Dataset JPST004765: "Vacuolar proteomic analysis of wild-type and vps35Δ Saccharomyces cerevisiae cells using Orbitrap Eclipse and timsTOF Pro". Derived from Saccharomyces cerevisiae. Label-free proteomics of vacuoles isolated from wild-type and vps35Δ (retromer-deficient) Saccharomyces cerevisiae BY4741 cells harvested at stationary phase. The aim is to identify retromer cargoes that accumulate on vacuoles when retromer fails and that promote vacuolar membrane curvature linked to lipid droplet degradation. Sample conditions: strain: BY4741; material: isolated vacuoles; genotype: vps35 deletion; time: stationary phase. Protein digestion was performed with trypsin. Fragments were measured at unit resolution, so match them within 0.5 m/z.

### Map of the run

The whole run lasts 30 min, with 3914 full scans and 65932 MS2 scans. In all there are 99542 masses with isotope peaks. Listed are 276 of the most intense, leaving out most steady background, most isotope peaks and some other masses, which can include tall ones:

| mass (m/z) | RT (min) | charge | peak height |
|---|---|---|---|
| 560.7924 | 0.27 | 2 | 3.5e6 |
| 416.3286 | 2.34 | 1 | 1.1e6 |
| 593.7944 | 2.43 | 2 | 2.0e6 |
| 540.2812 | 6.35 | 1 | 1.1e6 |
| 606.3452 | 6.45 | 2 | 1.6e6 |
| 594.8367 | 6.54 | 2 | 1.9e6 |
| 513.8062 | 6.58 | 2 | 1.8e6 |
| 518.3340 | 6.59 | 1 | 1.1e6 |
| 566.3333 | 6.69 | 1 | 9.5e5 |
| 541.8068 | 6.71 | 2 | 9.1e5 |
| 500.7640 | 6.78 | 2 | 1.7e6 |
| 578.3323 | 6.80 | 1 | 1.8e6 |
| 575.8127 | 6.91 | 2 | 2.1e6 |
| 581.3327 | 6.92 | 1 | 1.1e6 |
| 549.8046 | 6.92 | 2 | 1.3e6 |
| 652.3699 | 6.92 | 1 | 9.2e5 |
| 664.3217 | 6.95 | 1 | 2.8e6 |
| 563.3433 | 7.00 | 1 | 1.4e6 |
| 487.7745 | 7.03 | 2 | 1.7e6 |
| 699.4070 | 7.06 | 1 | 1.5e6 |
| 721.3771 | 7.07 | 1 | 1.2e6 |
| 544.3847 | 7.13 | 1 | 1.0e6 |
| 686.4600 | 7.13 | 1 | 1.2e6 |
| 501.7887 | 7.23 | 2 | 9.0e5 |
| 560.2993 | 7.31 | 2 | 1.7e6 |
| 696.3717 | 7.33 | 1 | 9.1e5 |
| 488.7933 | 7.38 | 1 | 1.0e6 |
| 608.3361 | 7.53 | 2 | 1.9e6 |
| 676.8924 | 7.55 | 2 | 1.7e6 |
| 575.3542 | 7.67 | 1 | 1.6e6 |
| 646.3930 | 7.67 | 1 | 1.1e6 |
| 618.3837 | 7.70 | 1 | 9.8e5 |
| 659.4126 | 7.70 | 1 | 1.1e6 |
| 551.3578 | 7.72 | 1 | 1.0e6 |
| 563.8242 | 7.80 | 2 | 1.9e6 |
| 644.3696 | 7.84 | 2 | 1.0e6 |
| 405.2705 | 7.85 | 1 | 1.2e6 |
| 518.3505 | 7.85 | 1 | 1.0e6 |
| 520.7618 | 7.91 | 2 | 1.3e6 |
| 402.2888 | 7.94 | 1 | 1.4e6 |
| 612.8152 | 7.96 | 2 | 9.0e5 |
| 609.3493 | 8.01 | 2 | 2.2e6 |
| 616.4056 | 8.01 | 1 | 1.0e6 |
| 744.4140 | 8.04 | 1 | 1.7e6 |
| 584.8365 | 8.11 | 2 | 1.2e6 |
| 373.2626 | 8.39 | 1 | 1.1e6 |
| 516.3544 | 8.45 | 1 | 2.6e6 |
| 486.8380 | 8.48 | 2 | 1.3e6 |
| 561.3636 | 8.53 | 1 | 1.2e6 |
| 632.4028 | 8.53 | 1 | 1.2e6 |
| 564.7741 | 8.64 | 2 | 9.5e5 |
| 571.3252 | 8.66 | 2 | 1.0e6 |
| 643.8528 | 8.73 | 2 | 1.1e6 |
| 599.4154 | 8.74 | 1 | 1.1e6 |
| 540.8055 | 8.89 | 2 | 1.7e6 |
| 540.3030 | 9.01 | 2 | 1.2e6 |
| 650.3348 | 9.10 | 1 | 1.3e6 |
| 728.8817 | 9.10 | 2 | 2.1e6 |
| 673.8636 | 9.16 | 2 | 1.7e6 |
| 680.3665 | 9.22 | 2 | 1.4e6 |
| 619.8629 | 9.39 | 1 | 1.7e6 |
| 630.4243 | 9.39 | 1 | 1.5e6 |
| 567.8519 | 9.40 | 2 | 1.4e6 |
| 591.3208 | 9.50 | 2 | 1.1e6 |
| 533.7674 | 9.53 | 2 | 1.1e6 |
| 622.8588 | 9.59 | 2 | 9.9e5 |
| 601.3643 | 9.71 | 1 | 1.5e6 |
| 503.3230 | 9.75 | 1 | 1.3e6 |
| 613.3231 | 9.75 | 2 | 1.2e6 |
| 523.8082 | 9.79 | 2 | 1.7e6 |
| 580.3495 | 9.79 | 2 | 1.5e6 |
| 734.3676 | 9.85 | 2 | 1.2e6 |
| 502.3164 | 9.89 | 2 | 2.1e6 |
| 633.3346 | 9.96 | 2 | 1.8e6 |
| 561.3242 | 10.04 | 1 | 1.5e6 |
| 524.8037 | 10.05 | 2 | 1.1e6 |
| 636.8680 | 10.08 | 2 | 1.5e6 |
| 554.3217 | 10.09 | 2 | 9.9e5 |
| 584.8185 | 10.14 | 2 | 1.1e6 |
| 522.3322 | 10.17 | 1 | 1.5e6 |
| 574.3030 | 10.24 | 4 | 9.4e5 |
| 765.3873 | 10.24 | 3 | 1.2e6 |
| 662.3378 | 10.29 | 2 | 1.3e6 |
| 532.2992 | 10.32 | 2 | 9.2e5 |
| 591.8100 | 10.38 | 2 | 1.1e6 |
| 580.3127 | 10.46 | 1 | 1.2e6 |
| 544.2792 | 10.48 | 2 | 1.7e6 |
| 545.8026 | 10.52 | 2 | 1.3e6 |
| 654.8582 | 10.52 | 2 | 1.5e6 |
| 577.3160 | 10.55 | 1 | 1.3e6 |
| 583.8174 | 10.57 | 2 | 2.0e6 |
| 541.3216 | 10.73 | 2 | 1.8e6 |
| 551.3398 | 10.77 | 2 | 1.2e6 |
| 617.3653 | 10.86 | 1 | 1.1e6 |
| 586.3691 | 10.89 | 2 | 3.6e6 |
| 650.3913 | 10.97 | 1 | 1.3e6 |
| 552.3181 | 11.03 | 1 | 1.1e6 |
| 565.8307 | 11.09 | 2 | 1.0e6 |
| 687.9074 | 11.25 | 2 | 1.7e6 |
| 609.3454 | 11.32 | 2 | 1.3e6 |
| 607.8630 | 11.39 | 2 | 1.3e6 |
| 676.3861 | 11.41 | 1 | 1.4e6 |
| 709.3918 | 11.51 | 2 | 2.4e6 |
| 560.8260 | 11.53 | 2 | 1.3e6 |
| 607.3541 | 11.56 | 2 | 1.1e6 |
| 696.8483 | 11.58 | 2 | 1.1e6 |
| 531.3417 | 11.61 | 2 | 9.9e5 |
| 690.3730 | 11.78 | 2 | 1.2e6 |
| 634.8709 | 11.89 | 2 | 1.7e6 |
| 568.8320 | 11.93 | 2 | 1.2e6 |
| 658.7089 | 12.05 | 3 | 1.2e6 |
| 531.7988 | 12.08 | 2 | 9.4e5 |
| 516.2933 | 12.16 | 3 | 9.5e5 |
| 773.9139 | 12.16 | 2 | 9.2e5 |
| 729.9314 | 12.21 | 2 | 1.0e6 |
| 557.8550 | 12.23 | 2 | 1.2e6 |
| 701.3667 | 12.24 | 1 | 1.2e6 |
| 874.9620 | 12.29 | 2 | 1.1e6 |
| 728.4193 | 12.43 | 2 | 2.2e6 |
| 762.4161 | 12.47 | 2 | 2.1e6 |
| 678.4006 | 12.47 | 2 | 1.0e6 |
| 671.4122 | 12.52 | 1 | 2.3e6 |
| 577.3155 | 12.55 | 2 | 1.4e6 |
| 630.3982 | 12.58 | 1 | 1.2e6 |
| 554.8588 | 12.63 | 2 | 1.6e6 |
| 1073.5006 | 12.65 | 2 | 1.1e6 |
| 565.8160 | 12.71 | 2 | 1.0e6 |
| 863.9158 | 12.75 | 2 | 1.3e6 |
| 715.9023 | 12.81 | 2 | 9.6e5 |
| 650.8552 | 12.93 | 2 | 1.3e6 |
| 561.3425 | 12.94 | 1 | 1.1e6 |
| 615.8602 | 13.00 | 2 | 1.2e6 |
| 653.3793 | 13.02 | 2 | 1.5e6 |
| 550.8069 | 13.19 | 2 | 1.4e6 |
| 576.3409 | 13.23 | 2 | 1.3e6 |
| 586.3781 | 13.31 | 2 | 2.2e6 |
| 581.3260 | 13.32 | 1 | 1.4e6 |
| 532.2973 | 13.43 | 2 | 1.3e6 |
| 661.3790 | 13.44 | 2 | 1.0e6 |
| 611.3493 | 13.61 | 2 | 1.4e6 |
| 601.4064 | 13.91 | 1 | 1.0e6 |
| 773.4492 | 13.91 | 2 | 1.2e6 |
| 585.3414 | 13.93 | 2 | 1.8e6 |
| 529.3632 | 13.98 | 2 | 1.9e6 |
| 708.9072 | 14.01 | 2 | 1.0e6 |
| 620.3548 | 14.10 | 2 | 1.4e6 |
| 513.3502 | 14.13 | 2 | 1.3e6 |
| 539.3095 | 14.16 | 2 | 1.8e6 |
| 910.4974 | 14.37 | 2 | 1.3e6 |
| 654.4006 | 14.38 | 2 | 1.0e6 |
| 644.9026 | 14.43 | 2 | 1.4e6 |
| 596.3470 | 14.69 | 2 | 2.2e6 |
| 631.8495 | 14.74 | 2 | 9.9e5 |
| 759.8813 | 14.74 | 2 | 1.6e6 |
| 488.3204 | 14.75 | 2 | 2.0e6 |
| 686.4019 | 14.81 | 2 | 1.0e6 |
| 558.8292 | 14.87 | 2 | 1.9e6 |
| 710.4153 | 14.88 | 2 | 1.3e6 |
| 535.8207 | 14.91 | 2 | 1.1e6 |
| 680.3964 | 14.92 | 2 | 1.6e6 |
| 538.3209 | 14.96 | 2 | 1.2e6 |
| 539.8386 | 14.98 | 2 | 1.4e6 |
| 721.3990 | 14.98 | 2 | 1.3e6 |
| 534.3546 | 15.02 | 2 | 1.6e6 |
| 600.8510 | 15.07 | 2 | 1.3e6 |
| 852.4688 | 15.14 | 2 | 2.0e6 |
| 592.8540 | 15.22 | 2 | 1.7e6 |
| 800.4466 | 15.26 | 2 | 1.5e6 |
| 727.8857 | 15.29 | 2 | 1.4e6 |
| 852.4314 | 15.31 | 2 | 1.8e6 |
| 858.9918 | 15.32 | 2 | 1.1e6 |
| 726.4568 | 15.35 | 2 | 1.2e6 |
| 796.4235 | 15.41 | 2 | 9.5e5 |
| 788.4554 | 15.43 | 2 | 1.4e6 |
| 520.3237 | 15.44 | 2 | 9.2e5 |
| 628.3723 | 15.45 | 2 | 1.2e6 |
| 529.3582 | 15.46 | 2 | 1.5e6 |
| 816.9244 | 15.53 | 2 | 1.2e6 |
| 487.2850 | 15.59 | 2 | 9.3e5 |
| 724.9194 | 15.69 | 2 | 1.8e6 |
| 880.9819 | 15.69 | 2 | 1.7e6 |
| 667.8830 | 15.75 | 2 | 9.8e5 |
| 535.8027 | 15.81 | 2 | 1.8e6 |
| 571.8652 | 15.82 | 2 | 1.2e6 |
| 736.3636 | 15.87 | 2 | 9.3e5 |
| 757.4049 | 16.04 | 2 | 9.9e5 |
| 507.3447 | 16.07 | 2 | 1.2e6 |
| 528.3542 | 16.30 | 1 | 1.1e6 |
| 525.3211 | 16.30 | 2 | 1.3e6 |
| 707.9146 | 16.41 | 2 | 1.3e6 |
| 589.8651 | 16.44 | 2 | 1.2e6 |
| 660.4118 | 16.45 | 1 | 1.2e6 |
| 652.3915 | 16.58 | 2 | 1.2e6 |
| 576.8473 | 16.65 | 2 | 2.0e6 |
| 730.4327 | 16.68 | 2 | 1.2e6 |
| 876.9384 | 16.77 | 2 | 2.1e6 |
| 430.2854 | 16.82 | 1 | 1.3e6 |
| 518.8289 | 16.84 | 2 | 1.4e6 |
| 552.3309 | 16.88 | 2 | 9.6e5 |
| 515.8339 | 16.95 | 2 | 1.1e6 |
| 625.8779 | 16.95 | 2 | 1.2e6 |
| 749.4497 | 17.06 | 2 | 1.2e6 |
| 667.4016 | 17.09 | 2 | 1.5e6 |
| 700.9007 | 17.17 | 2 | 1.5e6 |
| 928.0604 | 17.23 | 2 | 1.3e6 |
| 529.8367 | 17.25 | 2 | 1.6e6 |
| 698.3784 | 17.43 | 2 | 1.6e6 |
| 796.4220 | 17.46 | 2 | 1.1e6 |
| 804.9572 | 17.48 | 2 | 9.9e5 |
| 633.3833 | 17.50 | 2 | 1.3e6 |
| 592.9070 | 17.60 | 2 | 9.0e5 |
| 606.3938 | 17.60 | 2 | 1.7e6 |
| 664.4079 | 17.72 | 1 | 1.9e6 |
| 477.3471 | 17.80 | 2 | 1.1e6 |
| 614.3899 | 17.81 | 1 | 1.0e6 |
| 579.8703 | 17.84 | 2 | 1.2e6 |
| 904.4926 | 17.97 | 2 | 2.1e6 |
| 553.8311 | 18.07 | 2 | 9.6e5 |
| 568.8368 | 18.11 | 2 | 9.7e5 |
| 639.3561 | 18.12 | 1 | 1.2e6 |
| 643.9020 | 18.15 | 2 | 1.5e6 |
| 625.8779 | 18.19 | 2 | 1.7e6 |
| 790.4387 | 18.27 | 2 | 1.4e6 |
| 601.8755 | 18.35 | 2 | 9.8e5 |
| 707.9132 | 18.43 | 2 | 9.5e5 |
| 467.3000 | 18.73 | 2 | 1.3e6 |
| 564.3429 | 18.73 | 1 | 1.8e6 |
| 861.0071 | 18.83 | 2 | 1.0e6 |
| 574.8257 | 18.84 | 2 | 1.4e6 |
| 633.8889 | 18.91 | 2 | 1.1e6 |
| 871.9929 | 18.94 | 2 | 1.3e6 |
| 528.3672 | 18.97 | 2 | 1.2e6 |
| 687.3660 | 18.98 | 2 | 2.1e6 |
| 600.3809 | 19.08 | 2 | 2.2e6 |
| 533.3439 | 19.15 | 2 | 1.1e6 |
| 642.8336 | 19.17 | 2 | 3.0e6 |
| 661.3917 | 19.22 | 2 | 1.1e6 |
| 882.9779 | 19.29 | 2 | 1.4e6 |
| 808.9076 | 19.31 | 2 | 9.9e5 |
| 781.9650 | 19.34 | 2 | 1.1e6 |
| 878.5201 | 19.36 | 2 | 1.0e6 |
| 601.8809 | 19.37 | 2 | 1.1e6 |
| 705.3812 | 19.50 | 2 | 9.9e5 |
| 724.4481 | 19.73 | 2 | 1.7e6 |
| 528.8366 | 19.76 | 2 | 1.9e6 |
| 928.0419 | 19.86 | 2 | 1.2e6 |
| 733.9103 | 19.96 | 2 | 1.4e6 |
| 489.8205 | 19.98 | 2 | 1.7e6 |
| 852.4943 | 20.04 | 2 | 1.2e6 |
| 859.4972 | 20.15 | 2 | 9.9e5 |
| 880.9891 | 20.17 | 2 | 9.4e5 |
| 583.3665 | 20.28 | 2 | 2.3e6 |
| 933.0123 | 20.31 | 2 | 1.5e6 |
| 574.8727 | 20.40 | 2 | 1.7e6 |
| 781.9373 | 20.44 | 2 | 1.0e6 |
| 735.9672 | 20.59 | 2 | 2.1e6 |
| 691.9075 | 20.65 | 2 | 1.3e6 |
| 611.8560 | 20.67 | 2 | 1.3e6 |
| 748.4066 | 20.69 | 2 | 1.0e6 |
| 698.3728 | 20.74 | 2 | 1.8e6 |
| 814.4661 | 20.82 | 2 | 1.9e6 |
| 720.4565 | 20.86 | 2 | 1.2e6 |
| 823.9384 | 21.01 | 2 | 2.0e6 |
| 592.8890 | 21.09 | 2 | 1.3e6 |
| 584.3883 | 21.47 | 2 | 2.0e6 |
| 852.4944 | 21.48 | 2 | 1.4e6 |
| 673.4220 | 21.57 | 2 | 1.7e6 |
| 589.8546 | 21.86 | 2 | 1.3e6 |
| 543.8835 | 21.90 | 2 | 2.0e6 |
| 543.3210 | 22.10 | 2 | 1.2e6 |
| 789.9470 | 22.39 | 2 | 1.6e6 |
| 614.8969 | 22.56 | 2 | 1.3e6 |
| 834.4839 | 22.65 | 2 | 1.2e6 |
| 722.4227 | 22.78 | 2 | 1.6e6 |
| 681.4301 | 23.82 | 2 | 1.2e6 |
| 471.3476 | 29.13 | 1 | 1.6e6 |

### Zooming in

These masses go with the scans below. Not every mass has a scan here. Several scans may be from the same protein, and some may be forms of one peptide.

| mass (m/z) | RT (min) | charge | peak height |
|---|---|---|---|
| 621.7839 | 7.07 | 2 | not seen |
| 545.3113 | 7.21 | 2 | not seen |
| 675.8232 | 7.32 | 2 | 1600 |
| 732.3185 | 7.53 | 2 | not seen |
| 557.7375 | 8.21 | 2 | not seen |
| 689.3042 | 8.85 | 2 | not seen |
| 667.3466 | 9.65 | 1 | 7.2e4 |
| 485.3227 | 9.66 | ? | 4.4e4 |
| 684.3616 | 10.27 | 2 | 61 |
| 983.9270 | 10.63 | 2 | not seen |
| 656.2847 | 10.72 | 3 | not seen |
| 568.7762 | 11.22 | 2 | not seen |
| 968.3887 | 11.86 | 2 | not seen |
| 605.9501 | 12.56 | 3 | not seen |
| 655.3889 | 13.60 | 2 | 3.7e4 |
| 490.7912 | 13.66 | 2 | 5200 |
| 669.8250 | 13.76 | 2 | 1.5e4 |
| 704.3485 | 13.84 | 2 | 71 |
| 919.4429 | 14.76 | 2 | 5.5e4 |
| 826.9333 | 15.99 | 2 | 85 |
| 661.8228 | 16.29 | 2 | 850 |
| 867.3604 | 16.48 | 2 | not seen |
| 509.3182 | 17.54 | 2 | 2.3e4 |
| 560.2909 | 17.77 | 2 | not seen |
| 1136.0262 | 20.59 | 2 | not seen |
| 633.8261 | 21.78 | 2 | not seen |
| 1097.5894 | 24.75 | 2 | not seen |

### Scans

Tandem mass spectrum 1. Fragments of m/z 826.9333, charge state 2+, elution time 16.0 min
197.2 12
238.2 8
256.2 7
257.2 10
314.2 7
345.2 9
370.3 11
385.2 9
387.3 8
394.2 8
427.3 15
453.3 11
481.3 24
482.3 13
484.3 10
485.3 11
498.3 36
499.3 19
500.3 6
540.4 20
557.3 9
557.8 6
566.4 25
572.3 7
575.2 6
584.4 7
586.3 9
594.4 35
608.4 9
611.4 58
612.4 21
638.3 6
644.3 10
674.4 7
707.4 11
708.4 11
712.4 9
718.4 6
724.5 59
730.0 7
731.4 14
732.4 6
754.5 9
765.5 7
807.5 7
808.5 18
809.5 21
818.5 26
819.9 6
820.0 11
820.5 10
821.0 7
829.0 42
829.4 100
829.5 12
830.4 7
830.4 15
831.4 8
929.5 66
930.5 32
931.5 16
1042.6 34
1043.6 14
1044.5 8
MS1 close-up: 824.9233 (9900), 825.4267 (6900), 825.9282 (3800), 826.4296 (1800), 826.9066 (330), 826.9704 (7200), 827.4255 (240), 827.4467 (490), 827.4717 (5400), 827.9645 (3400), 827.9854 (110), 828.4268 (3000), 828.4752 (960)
Peptide call: ALANQLLTPSSNVSTH (confident, 99%)
Source protein: DNA-directed RNA polymerase I subunit RPA190 (RPA190, P10964)
Assigned peaks:
b3-H2O 238.2
b3 256.2
y2 257.2
b4 370.3
b5-NH3 481.3
b5 498.3
y5 557.3
b6-NH3 594.4
b6 611.4
b6 M+1 612.4
y6 644.3
b7-NH3 707.4
b7 724.5
y7 731.4
y7 M+1 732.4
b8-H2O 807.5
b8-NH3 808.5
y9 929.5
y9 M+1 930.5
y10 1042.6
y10 M+1 1043.6

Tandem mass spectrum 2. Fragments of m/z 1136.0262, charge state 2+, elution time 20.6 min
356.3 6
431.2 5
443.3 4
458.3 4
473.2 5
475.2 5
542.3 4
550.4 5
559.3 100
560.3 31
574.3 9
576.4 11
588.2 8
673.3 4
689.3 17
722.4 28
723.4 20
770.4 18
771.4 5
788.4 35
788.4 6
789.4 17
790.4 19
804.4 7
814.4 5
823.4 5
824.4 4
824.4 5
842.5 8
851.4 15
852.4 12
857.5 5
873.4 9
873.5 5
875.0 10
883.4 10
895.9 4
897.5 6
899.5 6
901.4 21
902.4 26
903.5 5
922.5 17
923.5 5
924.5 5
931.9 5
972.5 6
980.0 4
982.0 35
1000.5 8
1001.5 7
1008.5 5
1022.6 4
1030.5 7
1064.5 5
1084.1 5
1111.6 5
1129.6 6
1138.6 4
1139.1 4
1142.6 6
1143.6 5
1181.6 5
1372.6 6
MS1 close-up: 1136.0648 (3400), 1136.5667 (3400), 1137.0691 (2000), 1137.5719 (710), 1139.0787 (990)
Peptide call: TLDEDDVIVEGYAEYPTWR (confident, 99%)
Source protein: Mannan polymerase I complex VAN1 subunit (VAN1, P23642)
Assigned peaks:
a4 431.2
y4-NH3 542.3
y4 559.3
y4 M+1 560.3
b5 574.3
b6 689.3
y5 722.4
b7-H2O 770.4
b7 788.4
y6 851.4
a8 873.4
b8-H2O 883.4
b8 901.4
y7 922.5
y7 M+1 923.5
b9 1000.5
b10-H2O 1111.6
b10 1129.6
y9 1142.6
y9 M+1 1143.6

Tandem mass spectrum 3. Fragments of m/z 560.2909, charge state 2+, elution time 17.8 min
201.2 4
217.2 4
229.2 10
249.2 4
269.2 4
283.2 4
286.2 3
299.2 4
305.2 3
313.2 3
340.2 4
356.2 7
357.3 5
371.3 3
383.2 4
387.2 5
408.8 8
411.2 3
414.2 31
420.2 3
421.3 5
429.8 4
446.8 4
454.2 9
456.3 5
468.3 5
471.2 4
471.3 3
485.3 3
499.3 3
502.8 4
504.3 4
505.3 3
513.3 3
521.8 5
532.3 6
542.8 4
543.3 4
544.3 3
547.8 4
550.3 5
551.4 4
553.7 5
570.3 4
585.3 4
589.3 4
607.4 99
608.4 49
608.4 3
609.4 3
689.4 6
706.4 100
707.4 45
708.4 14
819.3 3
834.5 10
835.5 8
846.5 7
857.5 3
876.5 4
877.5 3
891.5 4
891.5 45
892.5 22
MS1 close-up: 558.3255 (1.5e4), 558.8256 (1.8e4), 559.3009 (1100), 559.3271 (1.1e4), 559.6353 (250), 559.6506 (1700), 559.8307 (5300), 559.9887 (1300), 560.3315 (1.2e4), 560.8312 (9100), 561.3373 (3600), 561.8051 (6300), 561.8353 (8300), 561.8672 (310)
Peptide call: DLGQVGEVFR (confident, 99%)
Source protein: Phospholipid-transporting ATPase accessory subunit LEM3 (LEM3, P42838)
Assigned peaks:
a2 201.2
b2 229.2
b3 286.2
y2-NH3 305.2
y7-H2O 2+ 408.8
b4 414.2
y3 421.3
a5 485.3
b5 513.3
y4-H2O 532.3
y4 550.3
b6 570.3
y5-H2O 589.3
y5 607.4
y5 M+1 608.4
y6-NH3 689.4
y6 706.4
y6 M+1 707.4
y7 834.5
y8 891.5
y8 M+1 892.5

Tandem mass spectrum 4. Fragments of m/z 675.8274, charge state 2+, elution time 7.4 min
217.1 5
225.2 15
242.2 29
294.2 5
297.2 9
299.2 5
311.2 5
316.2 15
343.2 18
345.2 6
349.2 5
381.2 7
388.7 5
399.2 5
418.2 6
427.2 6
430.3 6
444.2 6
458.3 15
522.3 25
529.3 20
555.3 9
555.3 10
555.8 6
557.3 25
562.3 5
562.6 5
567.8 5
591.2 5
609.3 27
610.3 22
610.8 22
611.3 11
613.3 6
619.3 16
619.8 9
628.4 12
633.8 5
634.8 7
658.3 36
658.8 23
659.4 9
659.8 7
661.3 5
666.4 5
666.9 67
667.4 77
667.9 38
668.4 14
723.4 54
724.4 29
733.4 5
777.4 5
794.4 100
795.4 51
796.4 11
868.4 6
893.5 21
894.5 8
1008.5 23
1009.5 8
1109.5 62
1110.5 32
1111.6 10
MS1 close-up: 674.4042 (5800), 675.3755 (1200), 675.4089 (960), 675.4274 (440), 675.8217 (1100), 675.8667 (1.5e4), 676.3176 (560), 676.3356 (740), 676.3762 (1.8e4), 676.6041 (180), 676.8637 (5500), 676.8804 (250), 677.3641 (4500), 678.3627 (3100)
Peptide call: LQTDVANSSSNSK (confident, 99%)
Source protein: DNA-directed RNA polymerase I subunit RPA190 (RPA190, P10964)
Assigned peaks:
y2-NH3 217.1
b2-NH3 225.2
b2 242.2
b3 343.2
y8-H2O 2+ 388.7
y4-NH3 418.2
a4 430.3
b4 458.3
y5 522.3
a5 529.3
y11 2+ 555.3
b5 557.3
y6 609.3
y12 2+ 619.3
b6 628.4
p-H2O 2+ 666.9
y7 723.4
y8-NH3 777.4
y8 794.4
y8 M+1 795.4
y9 893.5
y9 M+1 894.5
y10 1008.5
y10 M+1 1009.5
y11 1109.5
y11 M+1 1110.5

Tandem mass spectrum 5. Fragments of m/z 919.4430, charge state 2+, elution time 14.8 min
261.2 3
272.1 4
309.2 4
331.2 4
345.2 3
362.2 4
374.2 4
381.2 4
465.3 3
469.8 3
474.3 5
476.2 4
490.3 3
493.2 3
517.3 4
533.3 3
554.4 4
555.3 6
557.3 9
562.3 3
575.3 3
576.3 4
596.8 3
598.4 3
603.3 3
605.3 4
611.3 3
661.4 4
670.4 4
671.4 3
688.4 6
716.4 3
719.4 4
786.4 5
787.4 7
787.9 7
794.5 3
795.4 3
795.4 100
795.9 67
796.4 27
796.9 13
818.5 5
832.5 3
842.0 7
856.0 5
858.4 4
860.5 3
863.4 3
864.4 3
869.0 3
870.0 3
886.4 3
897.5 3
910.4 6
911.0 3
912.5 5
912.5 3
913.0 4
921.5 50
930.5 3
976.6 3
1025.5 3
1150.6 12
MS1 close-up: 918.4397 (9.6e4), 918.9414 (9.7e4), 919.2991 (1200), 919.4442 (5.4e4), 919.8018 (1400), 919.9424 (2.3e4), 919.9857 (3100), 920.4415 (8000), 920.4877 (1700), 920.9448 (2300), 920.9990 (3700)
Peptide call: TFPQTIDTASDQSDLAK (probable, 90%)
Source protein: Ferric/cupric reductase transmembrane component 7 (FRE7, Q12333)
Assigned peaks:
y3 331.2
b4 474.3
y5 533.3
b5-H2O 557.3
b5 575.3
y6 661.4
b6-H2O 670.4
b6 688.4
b7-NH3 786.4
y15 2+ 795.4
y8 863.4
b8-H2O 886.4
y11 1150.6

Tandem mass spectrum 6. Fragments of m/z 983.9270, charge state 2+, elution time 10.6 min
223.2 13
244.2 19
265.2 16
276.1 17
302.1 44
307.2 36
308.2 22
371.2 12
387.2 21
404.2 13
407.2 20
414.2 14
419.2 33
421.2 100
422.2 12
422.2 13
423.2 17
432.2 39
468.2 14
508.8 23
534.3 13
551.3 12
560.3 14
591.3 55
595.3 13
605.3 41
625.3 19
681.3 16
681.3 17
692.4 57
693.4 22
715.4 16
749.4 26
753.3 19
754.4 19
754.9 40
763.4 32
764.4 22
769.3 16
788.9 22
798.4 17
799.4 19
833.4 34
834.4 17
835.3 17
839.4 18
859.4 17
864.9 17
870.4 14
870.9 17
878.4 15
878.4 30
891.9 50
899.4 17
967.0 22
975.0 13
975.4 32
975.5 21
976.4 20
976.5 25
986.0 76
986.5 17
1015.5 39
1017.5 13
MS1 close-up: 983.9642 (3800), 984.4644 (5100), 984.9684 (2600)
Peptide call: GEDASYETVHDATGINC[Carbamidomethyl]K (confident, 99%)
Source protein: Phospholipid-transporting ATPase accessory subunit LEM3 (LEM3, P42838)
Assigned peaks:
b3 302.1
y2 307.2
y3-NH3 404.2
y3 421.2
y3 M+1 422.2
a5 432.2
y4 534.3
y5 591.3
a6 595.3
b6-H2O 605.3
y6 692.4
y6 M+1 693.4
y7 763.4
y15 2+ 833.4
y8 878.4
p-H2O 2+ 975.0
y9 1015.5

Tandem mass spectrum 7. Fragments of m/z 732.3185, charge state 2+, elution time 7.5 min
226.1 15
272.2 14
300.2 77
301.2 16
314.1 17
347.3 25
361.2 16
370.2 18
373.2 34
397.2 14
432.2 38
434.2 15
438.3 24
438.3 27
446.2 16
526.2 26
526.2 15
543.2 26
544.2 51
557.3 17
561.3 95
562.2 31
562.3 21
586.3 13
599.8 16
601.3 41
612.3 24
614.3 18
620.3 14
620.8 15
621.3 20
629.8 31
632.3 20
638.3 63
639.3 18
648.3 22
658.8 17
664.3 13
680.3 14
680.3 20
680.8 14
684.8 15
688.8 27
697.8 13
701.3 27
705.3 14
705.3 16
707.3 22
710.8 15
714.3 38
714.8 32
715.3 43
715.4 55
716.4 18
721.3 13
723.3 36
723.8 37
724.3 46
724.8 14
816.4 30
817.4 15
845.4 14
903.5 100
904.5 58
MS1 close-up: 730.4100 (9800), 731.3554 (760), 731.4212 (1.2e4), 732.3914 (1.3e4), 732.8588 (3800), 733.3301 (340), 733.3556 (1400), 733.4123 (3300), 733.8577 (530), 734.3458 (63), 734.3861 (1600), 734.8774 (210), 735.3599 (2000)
Peptide call: STENESTNYQYK (confident, 99%)
Source protein: Mediator of RNA polymerase II transcription subunit 7 (MED7, Q08278)
Assigned peaks:
b3-H2O 300.2
b4 432.2
y3 438.3
b5-H2O 543.2
b5-NH3 544.2
b5 561.3
b5 M+1 562.2
y4 601.3
y10 2+ 638.3
b6 648.3
y11 2+ 688.8
y5 715.4
y5 M+1 716.4
p-H2O 2+ 723.3
y6 816.4
y6 M+1 817.4
b8-H2O 845.4
y7 903.5
y7 M+1 904.5

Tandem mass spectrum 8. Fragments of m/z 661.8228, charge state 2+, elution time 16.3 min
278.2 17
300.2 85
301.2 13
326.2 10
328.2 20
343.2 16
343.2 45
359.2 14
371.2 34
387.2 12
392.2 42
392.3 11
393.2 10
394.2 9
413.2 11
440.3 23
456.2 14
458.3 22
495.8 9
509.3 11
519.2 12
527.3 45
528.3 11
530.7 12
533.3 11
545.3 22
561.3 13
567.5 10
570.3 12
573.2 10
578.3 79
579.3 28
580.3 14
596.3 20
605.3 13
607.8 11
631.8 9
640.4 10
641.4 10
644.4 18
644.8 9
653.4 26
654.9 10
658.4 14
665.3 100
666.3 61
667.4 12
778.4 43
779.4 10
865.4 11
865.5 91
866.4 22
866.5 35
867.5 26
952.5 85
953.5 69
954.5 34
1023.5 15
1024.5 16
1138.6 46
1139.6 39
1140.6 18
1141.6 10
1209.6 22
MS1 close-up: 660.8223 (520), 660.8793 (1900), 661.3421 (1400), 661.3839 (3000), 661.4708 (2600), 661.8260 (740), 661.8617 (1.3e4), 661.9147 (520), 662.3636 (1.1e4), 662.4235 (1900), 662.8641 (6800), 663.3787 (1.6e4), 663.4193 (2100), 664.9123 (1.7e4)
Peptide call: IADASSLSWNMK (confident, 99%)
Source protein: Phospholipid-transporting ATPase accessory subunit LEM3 (LEM3, P42838)
Assigned peaks:
y2 278.2
b3 300.2
a4 343.2
b4 371.2
y3 392.2
b5-H2O 440.3
b5 458.3
b6-H2O 527.3
b6-H2O M+1 528.3
b6 545.3
y4-NH3 561.3
y4 578.3
y4 M+1 579.3
y11 2+ 605.3
b7-H2O 640.4
b7 658.4
y5 665.3
y6 778.4
y6 M+1 779.4
y7 865.5
y7 M+1 866.4
y8 952.5
y9 1023.5
y10 1138.6
y10 M+1 1139.6
y11 1209.6

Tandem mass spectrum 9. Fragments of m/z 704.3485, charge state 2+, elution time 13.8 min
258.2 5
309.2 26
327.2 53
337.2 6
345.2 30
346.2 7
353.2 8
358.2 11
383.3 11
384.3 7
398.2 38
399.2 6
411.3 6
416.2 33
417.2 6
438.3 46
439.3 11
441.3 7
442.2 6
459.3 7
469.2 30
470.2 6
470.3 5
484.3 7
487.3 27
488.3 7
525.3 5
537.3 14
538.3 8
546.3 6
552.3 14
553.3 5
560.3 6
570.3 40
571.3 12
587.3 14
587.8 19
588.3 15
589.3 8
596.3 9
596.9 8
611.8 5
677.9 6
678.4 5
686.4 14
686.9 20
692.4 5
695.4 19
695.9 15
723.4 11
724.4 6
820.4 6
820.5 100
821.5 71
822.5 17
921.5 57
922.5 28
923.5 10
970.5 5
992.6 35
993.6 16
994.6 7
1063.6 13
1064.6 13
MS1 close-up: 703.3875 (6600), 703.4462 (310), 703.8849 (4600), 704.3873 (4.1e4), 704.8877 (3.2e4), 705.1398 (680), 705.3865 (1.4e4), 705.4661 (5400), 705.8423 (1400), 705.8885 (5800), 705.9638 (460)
Peptide call: ESQAATPWVYQK (confident, 99%)
Source protein: Ferric/cupric reductase transmembrane component 7 (FRE7, Q12333)
Assigned peaks:
y2-NH3 258.2
b3-H2O 327.2
b3 345.2
b4-H2O 398.2
b4 416.2
b4 M+1 417.2
y3 438.3
y3 M+1 439.3
a5 459.3
b5-H2O 469.2
b5 487.3
b5 M+1 488.3
y4 537.3
a6 560.3
b6-H2O 570.3
y10-H2O 2+ 587.3
b6 588.3
y10 2+ 596.3
p-H2O 2+ 695.4
y5 723.4
y5 M+1 724.4
y6 820.5
y7 921.5
y7 M+1 922.5
b9 970.5
y8 992.6
y8 M+1 993.6
y9 1063.6

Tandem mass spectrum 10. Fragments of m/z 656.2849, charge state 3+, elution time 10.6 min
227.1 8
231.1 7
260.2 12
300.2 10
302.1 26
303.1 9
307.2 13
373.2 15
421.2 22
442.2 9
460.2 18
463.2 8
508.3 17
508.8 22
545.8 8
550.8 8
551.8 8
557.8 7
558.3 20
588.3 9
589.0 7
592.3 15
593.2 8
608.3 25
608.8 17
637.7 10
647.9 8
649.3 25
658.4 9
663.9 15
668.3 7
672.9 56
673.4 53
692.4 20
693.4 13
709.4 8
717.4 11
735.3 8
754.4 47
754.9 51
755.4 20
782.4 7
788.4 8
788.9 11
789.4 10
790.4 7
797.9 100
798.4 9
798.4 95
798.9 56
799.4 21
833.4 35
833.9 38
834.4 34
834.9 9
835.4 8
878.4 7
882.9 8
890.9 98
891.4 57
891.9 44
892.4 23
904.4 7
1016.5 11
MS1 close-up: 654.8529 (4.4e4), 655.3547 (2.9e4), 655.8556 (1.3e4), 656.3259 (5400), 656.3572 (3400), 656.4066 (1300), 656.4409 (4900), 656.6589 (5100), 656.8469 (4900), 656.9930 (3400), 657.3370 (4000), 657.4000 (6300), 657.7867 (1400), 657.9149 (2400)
Same neutral mass as scan 6, in a different charge state and at about the same time. Recurring here: scan 6's b3, y2, y3, y6, y8 and y15 2+.
Peptide call: GEDASYETVHDATGINC[Carbamidomethyl]K (confident, 99%)
Source protein: Phospholipid-transporting ATPase accessory subunit LEM3 (LEM3, P42838)
Assigned peaks:
b3 302.1
y2 307.2
b4 373.2
y3 421.2
b5-H2O 442.2
b5 460.2
y9 2+ 508.3
y10 2+ 557.8
y11 2+ 608.3
y12 2+ 672.9
y6 692.4
b14 2+ 717.4
y13 2+ 754.4
y14 2+ 797.9
y15 2+ 833.4
y8 878.4
y16 2+ 890.9

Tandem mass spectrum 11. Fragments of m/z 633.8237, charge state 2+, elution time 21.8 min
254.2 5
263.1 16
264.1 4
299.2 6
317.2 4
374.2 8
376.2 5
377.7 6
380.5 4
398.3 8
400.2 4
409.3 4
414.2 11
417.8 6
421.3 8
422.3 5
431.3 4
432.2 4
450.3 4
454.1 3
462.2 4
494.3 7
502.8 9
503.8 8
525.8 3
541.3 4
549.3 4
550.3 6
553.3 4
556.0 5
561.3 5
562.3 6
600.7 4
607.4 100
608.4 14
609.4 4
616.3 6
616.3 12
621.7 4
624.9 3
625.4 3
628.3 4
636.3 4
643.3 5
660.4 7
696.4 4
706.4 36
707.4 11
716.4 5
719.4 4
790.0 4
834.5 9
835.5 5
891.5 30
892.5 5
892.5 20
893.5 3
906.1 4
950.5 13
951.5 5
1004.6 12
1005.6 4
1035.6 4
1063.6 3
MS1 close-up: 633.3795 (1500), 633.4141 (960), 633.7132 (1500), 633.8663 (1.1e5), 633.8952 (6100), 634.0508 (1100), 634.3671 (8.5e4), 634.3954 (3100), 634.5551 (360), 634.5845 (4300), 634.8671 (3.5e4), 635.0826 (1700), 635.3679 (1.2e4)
Relative to scan 3, the neutral mass is about 147.07 Da heavier. The peaks in common include that scan's y3, y4, y5, y6, y7 and y8. Moved by the same mass: scan 3's b2 to 376.2 (b3 here), b4 to 561.3 (b5 here), b5 to 660.4 (b6 here).
Peptide call: FDLGQVGEVFR (confident, 99%)
Source protein: Phospholipid-transporting ATPase accessory subunit LEM3 (LEM3, P42838)
Assigned peaks:
b2 263.1
b3 376.2
y7 2+ 417.8
y3 421.3
y9 2+ 502.8
y4 550.3
b5 561.3
y5 607.4
y5 M+1 608.4
b6-NH3 643.3
b6 660.4
y6 706.4
y6 M+1 707.4
y7 834.5
y7 M+1 835.5
y8 891.5
y8 M+1 892.5
y9 1004.6
y9 M+1 1005.6

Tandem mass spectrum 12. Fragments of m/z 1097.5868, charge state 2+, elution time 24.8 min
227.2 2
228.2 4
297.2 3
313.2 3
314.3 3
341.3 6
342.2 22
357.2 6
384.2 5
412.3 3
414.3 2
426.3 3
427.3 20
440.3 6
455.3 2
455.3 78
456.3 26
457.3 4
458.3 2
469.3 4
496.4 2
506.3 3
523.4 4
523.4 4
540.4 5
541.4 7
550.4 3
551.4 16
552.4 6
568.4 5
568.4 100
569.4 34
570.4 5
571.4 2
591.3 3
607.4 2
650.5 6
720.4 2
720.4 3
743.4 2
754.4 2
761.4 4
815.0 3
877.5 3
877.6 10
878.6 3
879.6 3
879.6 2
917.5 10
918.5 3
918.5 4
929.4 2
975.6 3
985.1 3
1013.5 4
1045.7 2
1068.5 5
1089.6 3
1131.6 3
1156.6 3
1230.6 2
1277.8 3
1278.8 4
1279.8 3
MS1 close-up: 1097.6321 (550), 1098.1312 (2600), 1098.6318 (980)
Peptide call: VQNIIPIVSVDVPTGWDVDK (probable, 90%)
Source protein: NAD(P)H-hydrate epimerase (NNR1, P40165)
Assigned peaks:
b2 228.2
a3 314.3
b3 342.2
a4 427.3
b4 455.3
b4 M+1 456.3
a5 540.4
b5-H2O 550.4
b5-NH3 551.4
b5-NH3 M+1 552.4
b5 568.4
b5 M+1 569.4
b7-NH3 761.4
b8 877.6
b8 M+1 878.6
y8 917.5
y8 M+1 918.5
b10-H2O 1045.7
y10 1131.6
y11 1230.6
b12 1277.8

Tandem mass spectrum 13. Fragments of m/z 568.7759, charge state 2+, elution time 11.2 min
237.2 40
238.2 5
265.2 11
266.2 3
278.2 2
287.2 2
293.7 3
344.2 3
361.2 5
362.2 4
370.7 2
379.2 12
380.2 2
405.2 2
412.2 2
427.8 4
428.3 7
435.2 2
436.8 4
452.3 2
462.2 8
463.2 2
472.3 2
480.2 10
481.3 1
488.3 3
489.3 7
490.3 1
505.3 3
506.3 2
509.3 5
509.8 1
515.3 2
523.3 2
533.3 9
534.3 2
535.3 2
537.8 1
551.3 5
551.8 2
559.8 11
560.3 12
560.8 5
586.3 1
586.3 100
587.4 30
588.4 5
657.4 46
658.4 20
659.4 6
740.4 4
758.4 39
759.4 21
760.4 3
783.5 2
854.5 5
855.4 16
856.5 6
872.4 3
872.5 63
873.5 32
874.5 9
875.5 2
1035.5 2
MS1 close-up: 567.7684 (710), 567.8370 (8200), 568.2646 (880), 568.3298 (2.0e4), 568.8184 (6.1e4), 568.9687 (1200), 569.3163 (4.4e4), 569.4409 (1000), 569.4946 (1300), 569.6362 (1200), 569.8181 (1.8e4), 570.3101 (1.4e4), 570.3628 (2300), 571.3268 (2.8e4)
Peptide call: TYNTAPQWR (confident, 99%)
Source protein: Phospholipid-transporting ATPase accessory subunit LEM3 (LEM3, P42838)
Assigned peaks:
a2 237.2
b2 265.2
y4 2+ 293.7
y2-NH3 344.2
b3 379.2
b3 M+1 380.2
y7 2+ 436.8
b4-H2O 462.2
y3-NH3 472.3
b4 480.2
b4 M+1 481.3
y3 489.3
y3 M+1 490.3
a5 523.3
b5-H2O 533.3
b5 551.3
p-H2O 2+ 559.8
y4 586.3
y4 M+1 587.4
y5 657.4
y5 M+1 658.4
y6-H2O 740.4
y6 758.4
y6 M+1 759.4
y7-H2O 854.5
y7-NH3 855.4
y7-NH3 M+1 856.5
y7 872.5
y7 M+1 873.5

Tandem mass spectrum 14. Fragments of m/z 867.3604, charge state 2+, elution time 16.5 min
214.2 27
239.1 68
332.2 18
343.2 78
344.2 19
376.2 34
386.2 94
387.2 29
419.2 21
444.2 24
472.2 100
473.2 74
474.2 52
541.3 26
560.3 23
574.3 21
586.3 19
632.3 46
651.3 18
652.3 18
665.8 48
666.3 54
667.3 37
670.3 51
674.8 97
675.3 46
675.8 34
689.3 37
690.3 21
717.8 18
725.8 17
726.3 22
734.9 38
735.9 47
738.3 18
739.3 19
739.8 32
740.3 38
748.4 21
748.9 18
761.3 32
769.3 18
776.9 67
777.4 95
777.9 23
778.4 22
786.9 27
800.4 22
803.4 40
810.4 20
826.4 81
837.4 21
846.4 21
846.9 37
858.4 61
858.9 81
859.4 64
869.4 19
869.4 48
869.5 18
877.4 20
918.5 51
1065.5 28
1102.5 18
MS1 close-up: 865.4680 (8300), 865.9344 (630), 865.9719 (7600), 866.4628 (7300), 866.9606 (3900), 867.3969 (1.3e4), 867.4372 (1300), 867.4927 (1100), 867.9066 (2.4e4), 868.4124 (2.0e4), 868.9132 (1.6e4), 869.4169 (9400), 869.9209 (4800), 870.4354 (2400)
Peptide call: NVEEC[Carbamidomethyl]YLHSESFGY (confident, 99%)
Source protein: Ferric/cupric reductase transmembrane component 7 (FRE7, Q12333)
Assigned peaks:
b2 214.2
y2 239.1
b3 343.2
y3 386.2
y3 M+1 387.2
a4 444.2
b4 472.2
y4 473.2
b5 632.3
b11 2+ 674.8
y6 689.3
y6 M+1 690.3
b12 2+ 748.4
b13 2+ 776.9
b6-H2O 777.4
y13 2+ 810.4
y7 826.4
p-H2O 2+ 858.4
y9 1102.5

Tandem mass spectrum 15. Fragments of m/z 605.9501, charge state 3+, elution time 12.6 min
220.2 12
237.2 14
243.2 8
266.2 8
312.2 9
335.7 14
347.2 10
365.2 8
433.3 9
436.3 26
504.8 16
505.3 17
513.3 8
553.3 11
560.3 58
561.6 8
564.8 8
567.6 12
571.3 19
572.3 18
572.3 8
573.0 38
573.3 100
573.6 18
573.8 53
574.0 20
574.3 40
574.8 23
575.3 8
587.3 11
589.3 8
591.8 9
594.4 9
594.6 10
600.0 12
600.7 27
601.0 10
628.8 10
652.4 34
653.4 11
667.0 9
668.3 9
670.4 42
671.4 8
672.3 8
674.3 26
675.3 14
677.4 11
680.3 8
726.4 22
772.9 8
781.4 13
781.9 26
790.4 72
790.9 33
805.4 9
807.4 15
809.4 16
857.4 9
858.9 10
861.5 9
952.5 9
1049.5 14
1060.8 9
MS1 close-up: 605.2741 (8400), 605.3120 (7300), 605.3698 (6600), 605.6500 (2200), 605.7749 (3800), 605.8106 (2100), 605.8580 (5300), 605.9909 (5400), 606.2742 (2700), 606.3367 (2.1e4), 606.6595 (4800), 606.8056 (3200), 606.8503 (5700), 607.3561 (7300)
Peptide call: VHQAFSPPFHENYDK (confident, 99%)
Source protein: Mannan polymerase I complex VAN1 subunit (VAN1, P23642)
Assigned peaks:
b2 237.2
b6 2+ 335.7
b3-H2O 347.2
b3 365.2
b4 436.3
y9-H2O 2+ 564.8
y14 3+ 573.3
y9 2+ 573.8
p-H2O 3+ 600.0
b6-H2O 652.4
b6-H2O M+1 653.4
y5 668.3
b6 670.4
b6 M+1 671.4
y12 2+ 726.4
y13 2+ 790.4
y6 805.4
y14 2+ 858.9
y7 952.5
y8 1049.5

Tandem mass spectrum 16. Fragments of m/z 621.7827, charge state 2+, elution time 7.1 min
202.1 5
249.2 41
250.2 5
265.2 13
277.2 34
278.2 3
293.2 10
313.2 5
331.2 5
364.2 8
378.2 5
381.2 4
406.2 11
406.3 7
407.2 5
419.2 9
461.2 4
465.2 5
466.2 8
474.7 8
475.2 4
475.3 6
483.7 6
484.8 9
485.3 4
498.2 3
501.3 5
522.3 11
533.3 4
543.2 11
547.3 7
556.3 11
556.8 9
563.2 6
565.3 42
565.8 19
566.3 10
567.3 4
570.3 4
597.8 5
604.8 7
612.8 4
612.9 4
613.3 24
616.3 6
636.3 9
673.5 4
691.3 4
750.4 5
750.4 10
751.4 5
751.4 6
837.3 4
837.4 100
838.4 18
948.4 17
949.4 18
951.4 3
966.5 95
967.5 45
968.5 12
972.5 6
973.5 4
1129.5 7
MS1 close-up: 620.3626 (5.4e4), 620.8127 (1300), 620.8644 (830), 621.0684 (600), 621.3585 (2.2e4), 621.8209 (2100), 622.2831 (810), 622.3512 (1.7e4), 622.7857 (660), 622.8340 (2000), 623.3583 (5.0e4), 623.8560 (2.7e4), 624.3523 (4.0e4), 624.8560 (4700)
Peptide call: LYESNDDMKK (probable, 90%)
Source protein: Ferric/cupric reductase transmembrane component 7 (FRE7, Q12333)
Assigned peaks:
a2 249.2
b2 277.2
a3 378.2
b3 or y3 406.2
y7 2+ 419.2
a4 465.2
y8-H2O 2+ 474.7
b4-H2O 475.3
y8 2+ 483.7
y9-H2O 2+ 556.3
y9 2+ 565.3
p-H2O 2+ 612.8
y5 636.3
y6 750.4
y6 M+1 751.4
y7 837.4
y7 M+1 838.4
y8-H2O 948.4
y8-NH3 949.4
b8-NH3 951.4
y8 966.5
y8 M+1 967.5
y9 1129.5

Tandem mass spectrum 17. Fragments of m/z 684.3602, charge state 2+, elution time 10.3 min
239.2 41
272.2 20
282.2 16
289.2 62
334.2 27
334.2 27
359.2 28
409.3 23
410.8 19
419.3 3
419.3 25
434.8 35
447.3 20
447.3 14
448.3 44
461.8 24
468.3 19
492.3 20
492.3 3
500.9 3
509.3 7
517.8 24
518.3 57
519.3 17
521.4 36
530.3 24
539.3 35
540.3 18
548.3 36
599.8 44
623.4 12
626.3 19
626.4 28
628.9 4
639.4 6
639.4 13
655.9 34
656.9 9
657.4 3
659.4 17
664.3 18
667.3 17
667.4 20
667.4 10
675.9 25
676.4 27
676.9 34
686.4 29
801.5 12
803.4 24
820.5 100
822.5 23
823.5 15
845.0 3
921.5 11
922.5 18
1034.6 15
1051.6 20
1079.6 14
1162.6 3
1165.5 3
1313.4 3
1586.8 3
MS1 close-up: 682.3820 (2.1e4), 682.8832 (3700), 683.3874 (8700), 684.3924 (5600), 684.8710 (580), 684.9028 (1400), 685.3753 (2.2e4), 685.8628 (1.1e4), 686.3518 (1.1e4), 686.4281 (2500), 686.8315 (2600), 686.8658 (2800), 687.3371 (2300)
Peptide call: GIYLTHGSHLGGR (confident, 99%)
Source protein: Phospholipid-transporting ATPase accessory subunit LEM3 (LEM3, P42838)
Assigned peaks:
y3-NH3 272.2
y3 289.2
b3 334.2
y8 2+ 410.8
a4 419.3
b4 447.3
y10 2+ 517.8
y5-H2O 521.4
b5-H2O 530.3
y5 539.3
b5 548.3
y6 626.4
y12 2+ 655.9
a6 657.4
b6-H2O 667.4
a8 801.5
y8-NH3 803.4
y8 820.5
y9 921.5
y10 1034.6
a10 1051.6
b10 1079.6
a12 1165.5

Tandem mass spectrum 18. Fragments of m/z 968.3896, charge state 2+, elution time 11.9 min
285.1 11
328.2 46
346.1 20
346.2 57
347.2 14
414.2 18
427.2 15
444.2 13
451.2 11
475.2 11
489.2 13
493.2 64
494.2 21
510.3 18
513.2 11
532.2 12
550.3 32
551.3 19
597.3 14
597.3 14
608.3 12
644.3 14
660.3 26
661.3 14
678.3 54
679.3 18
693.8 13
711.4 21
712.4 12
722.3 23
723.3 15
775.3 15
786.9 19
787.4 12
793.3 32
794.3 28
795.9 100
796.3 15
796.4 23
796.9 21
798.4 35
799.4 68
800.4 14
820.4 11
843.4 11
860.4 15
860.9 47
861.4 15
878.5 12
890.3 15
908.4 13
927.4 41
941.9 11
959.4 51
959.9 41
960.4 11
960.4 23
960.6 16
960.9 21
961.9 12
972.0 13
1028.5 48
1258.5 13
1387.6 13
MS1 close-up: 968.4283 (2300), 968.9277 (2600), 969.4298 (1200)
Peptide call: DTEFGQDDTESNSTFDK (confident, 99%)
Source protein: Ferric/cupric reductase transmembrane component 7 (FRE7, Q12333)
Assigned peaks:
b3-H2O 328.2
b3 346.2
b4-H2O 475.2
b4 493.2
b4 M+1 494.2
y4 510.3
b5-H2O 532.2
b5 550.3
y5 597.3
b6-H2O 660.3
b6 678.3
b6 M+1 679.3
y12 2+ 693.8
y6 711.4
y6 M+1 712.4
y13 2+ 722.3
b7-H2O 775.3
b7 793.3
y14 2+ 795.9
y7 798.4
y15 2+ 860.4
b8-H2O 890.3
b8 908.4
y8 927.4
p-H2O 2+ 959.4
y9 1028.5
y11 1258.5

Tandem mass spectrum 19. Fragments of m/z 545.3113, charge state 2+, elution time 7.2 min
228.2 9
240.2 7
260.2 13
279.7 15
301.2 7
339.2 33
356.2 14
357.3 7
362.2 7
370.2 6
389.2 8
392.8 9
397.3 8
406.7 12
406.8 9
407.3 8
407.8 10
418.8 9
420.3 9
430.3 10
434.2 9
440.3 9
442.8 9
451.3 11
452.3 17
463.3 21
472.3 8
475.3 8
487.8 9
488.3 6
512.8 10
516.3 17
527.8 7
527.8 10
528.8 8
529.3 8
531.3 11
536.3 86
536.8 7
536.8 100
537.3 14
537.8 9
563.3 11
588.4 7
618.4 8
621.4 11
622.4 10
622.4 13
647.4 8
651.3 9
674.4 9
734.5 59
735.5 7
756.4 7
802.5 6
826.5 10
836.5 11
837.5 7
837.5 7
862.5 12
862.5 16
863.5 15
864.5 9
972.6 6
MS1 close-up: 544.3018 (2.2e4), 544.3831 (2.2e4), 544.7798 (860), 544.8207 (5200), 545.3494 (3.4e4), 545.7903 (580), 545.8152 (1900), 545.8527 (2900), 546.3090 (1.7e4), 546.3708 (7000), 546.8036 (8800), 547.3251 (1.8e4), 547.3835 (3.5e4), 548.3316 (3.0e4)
Peptide call: QVQISHHLK (probable, 85%)
Source protein: Nucleoporin NUP49/NSP49 (NUP49, Q02199)
Assigned peaks:
b2 228.2
y2 260.2
b3-NH3 339.2
b3 356.2
y3 397.3
b4-H2O 451.3
b4-NH3 452.3
p-H2O 2+ 536.3
y5 621.4
y6 734.5
y6 M+1 735.5
a7 802.5
y7 862.5

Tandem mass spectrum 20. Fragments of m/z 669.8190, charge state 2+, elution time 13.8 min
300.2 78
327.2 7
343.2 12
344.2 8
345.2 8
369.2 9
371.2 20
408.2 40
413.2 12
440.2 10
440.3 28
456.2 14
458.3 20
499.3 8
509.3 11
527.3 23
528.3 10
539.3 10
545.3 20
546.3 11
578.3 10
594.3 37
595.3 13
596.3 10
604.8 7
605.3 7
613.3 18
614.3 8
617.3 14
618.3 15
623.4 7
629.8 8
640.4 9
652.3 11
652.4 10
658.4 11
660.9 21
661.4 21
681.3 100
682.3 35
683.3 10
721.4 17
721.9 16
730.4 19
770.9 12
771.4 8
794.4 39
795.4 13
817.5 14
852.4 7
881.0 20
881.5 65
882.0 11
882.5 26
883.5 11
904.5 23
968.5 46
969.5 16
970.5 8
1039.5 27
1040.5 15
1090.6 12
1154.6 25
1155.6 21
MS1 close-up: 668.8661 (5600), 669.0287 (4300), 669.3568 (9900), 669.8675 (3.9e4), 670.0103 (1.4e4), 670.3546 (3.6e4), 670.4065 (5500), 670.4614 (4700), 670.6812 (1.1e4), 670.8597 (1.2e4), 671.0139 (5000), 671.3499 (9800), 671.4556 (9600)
Against scan 8, this peptide measures about 15.99 Da heavier. Recurring here: scan 8's b3, b4, b5, b6 and b7. Moved by the same mass: scan 8's y3 to 408.2, y4 to 594.3, y5 to 681.3, y6 to 794.4, y7 to 881.5.
Peptide call: IADASSLSWNM[Oxidation]K (confident, 99%)
Source protein: Phospholipid-transporting ATPase accessory subunit LEM3 (LEM3, P42838)
Assigned peaks:
b3 300.2
a4 343.2
b4 371.2
y3 408.2
b5-H2O 440.3
b5 458.3
b6-H2O 527.3
b6-H2O M+1 528.3
b6 545.3
y4 594.3
y4 M+1 595.3
y11 2+ 613.3
b7-H2O 640.4
b7 658.4
p-H2O 2+ 660.9
y5 681.3
y5 M+1 682.3
y6 794.4
y6 M+1 795.4
y7 881.5
y8 968.5
y8 M+1 969.5
y9 1039.5
y9 M+1 1040.5
y10 1154.6
y10 M+1 1155.6

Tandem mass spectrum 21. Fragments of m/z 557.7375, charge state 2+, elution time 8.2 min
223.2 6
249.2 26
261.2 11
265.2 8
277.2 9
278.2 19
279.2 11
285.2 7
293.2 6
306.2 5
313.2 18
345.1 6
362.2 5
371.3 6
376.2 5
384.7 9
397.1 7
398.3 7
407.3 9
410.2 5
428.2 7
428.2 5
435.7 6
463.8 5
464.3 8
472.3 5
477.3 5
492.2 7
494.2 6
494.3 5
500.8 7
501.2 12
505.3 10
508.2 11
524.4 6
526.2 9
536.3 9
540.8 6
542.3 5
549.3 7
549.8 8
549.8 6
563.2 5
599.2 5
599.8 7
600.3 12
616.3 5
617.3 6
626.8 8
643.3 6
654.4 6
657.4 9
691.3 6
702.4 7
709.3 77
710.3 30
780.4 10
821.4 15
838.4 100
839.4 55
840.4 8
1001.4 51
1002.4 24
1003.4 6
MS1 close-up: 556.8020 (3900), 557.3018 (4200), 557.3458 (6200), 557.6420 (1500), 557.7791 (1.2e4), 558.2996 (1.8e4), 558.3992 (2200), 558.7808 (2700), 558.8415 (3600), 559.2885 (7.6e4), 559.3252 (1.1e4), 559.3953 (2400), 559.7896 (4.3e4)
Against scan 16, this peptide measures about 128.09 Da lighter. Recurring here: scan 16's b2. Shifted by that mass, divided by the ion's charge: scan 16's y5 to 508.2 (y4 here), y7 to 709.3 (y6 here), y8 to 838.4 (y7 here), y9 to 1001.4 (y8 here), y9 2+ to 501.2 (y8 2+ here).
Peptide call: LYESNDDMK (confident, 98%)
Source protein: Ferric/cupric reductase transmembrane component 7 (FRE7, Q12333)
Assigned peaks:
a2 249.2
y2-NH3 261.2
b2 277.2
y2 278.2
y3-NH3 376.2
y8 2+ 501.2
y4 508.2
y6-H2O 691.3
y6 709.3
y6 M+1 710.3
y7-NH3 821.4
y7 838.4
y7 M+1 839.4
y8 1001.4
y8 M+1 1002.4

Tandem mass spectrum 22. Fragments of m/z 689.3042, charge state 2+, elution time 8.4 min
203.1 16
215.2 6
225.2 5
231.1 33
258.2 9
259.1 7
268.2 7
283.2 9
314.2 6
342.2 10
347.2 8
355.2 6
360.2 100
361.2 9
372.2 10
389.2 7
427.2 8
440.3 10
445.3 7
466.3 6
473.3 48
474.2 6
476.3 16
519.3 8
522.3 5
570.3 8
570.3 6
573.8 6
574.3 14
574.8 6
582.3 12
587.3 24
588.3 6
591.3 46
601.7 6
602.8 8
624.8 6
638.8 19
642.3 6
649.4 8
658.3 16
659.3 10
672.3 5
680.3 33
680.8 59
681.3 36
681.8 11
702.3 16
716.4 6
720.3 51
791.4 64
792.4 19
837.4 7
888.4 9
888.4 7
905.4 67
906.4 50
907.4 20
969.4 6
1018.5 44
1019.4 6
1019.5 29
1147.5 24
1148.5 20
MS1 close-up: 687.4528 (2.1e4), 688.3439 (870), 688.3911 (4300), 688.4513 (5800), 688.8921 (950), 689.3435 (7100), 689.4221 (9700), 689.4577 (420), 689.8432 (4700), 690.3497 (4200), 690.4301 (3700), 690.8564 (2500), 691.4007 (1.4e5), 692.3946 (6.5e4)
Peptide call: TEELNAEDEAEK (confident, 99%)
Source protein: DnaJ-like protein 1 (DJP1, P40564)
Assigned peaks:
a2 203.1
b2 231.1
y2-H2O 258.2
b3-H2O 342.2
y3 347.2
b3 360.2
b3 M+1 361.2
a4 445.3
b4 473.3
b4 M+1 474.2
y4 476.3
b5-NH3 570.3
y5-NH3 or y10 2+ 574.3
b5 587.3
b5 M+1 588.3
y5 591.3
y11 2+ 638.8
b6 658.3
p-H2O 2+ 680.3
y6-H2O 702.3
y6 720.3
y7 791.4
y7 M+1 792.4
y8-NH3 888.4
y8 905.4
y8 M+1 906.4
y9 1018.5
y9 M+1 1019.4
y10 1147.5
y10 M+1 1148.5

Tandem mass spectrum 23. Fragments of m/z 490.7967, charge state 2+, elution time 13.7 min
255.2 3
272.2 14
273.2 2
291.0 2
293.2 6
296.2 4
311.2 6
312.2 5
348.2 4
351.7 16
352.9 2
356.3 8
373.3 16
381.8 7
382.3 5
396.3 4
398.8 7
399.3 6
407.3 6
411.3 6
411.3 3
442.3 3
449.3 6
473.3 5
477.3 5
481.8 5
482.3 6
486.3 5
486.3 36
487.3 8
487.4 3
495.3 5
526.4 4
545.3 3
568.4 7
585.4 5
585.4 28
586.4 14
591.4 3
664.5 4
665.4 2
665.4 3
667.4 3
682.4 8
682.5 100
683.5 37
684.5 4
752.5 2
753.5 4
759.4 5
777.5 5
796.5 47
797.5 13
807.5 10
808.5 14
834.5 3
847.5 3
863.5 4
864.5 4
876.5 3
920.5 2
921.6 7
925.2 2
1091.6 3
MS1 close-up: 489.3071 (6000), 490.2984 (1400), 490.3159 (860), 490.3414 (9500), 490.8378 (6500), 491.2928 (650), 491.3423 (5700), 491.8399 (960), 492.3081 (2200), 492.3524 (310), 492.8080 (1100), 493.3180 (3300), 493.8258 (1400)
Peptide call: AINPVLTPR (confident, 99%)
Source protein: Phospholipid-transporting ATPase accessory subunit LEM3 (LEM3, P42838)
Assigned peaks:
y2-NH3 255.2
y2 272.2
y5 2+ 293.2
y3-NH3 356.3
y3 373.3
b4 396.3
y7 2+ 398.8
b5-H2O 477.3
y4 486.3
y4 M+1 487.3
b5 495.3
y5-NH3 568.4
y5 585.4
y5 M+1 586.4
b6-NH3 591.4
y6-H2O 664.5
y6 682.5
y6 M+1 683.5
y7 796.5
y7 M+1 797.5

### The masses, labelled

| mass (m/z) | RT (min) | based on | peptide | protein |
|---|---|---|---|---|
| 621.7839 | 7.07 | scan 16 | LYESNDDMKK | FRE7 |
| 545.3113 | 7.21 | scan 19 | QVQISHHLK | NUP49 |
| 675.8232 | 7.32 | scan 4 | LQTDVANSSSNSK | RPA190 |
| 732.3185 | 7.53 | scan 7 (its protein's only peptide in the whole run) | STENESTNYQYK | MED7 (rests on one peptide) |
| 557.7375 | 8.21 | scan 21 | LYESNDDMK | FRE7 |
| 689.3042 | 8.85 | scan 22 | TEELNAEDEAEK | DJP1 |
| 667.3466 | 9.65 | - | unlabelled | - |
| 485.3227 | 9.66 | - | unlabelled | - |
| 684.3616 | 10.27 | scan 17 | GIYLTHGSHLGGR | LEM3 |
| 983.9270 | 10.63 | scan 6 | GEDASYETVHDATGINC[Carbamidomethyl]K | LEM3 |
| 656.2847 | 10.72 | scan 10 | GEDASYETVHDATGINC[Carbamidomethyl]K | LEM3 |
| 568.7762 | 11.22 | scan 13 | TYNTAPQWR | LEM3 |
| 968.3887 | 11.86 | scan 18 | DTEFGQDDTESNSTFDK | FRE7 |
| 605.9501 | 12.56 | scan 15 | VHQAFSPPFHENYDK | VAN1 |
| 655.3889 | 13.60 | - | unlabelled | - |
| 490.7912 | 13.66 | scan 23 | AINPVLTPR | LEM3 |
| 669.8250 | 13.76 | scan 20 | IADASSLSWNM[Oxidation]K | LEM3 |
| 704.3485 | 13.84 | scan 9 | ESQAATPWVYQK | FRE7 |
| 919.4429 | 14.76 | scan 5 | TFPQTIDTASDQSDLAK | FRE7 |
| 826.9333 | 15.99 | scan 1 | ALANQLLTPSSNVSTH | RPA190 |
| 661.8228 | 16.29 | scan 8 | IADASSLSWNMK | LEM3 |
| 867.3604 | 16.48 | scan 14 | NVEEC[Carbamidomethyl]YLHSESFGY | FRE7 |
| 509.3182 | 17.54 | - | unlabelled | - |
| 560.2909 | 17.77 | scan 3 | DLGQVGEVFR | LEM3 |
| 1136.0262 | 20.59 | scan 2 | TLDEDDVIVEGYAEYPTWR | VAN1 |
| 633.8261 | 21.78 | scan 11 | FDLGQVGEVFR | LEM3 |
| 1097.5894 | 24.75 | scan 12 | VQNIIPIVSVDVPTGWDVDK | NNR1 |

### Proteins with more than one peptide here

- Scans 1 and 4: 2 peptides of DNA-directed RNA polymerase I subunit RPA190 (RPA190, P10964). These scans cover residues 556-571 and 1351-1363 of its 1664 residues.
- Scans 2 and 15: 2 peptides of Mannan polymerase I complex VAN1 subunit (VAN1, P23642). These scans cover residues 288-302 and 418-436 of its 535 residues.
- Scans 3, 6, 8, 10, 11, 13, 17, 20 and 23: 7 peptides of Phospholipid-transporting ATPase accessory subunit LEM3 (LEM3, P42838). These scans cover residues 4-14, 65-73, 135-143, 200-217, 358-370 and 403-414 of its 414 residues.
- Scans 5, 9, 14, 16, 18 and 21: 6 peptides of Ferric/cupric reductase transmembrane component 7 (FRE7, Q12333). These scans cover residues 30-41, 397-406, 510-526, 530-546 and 607-620 of its 620 residues.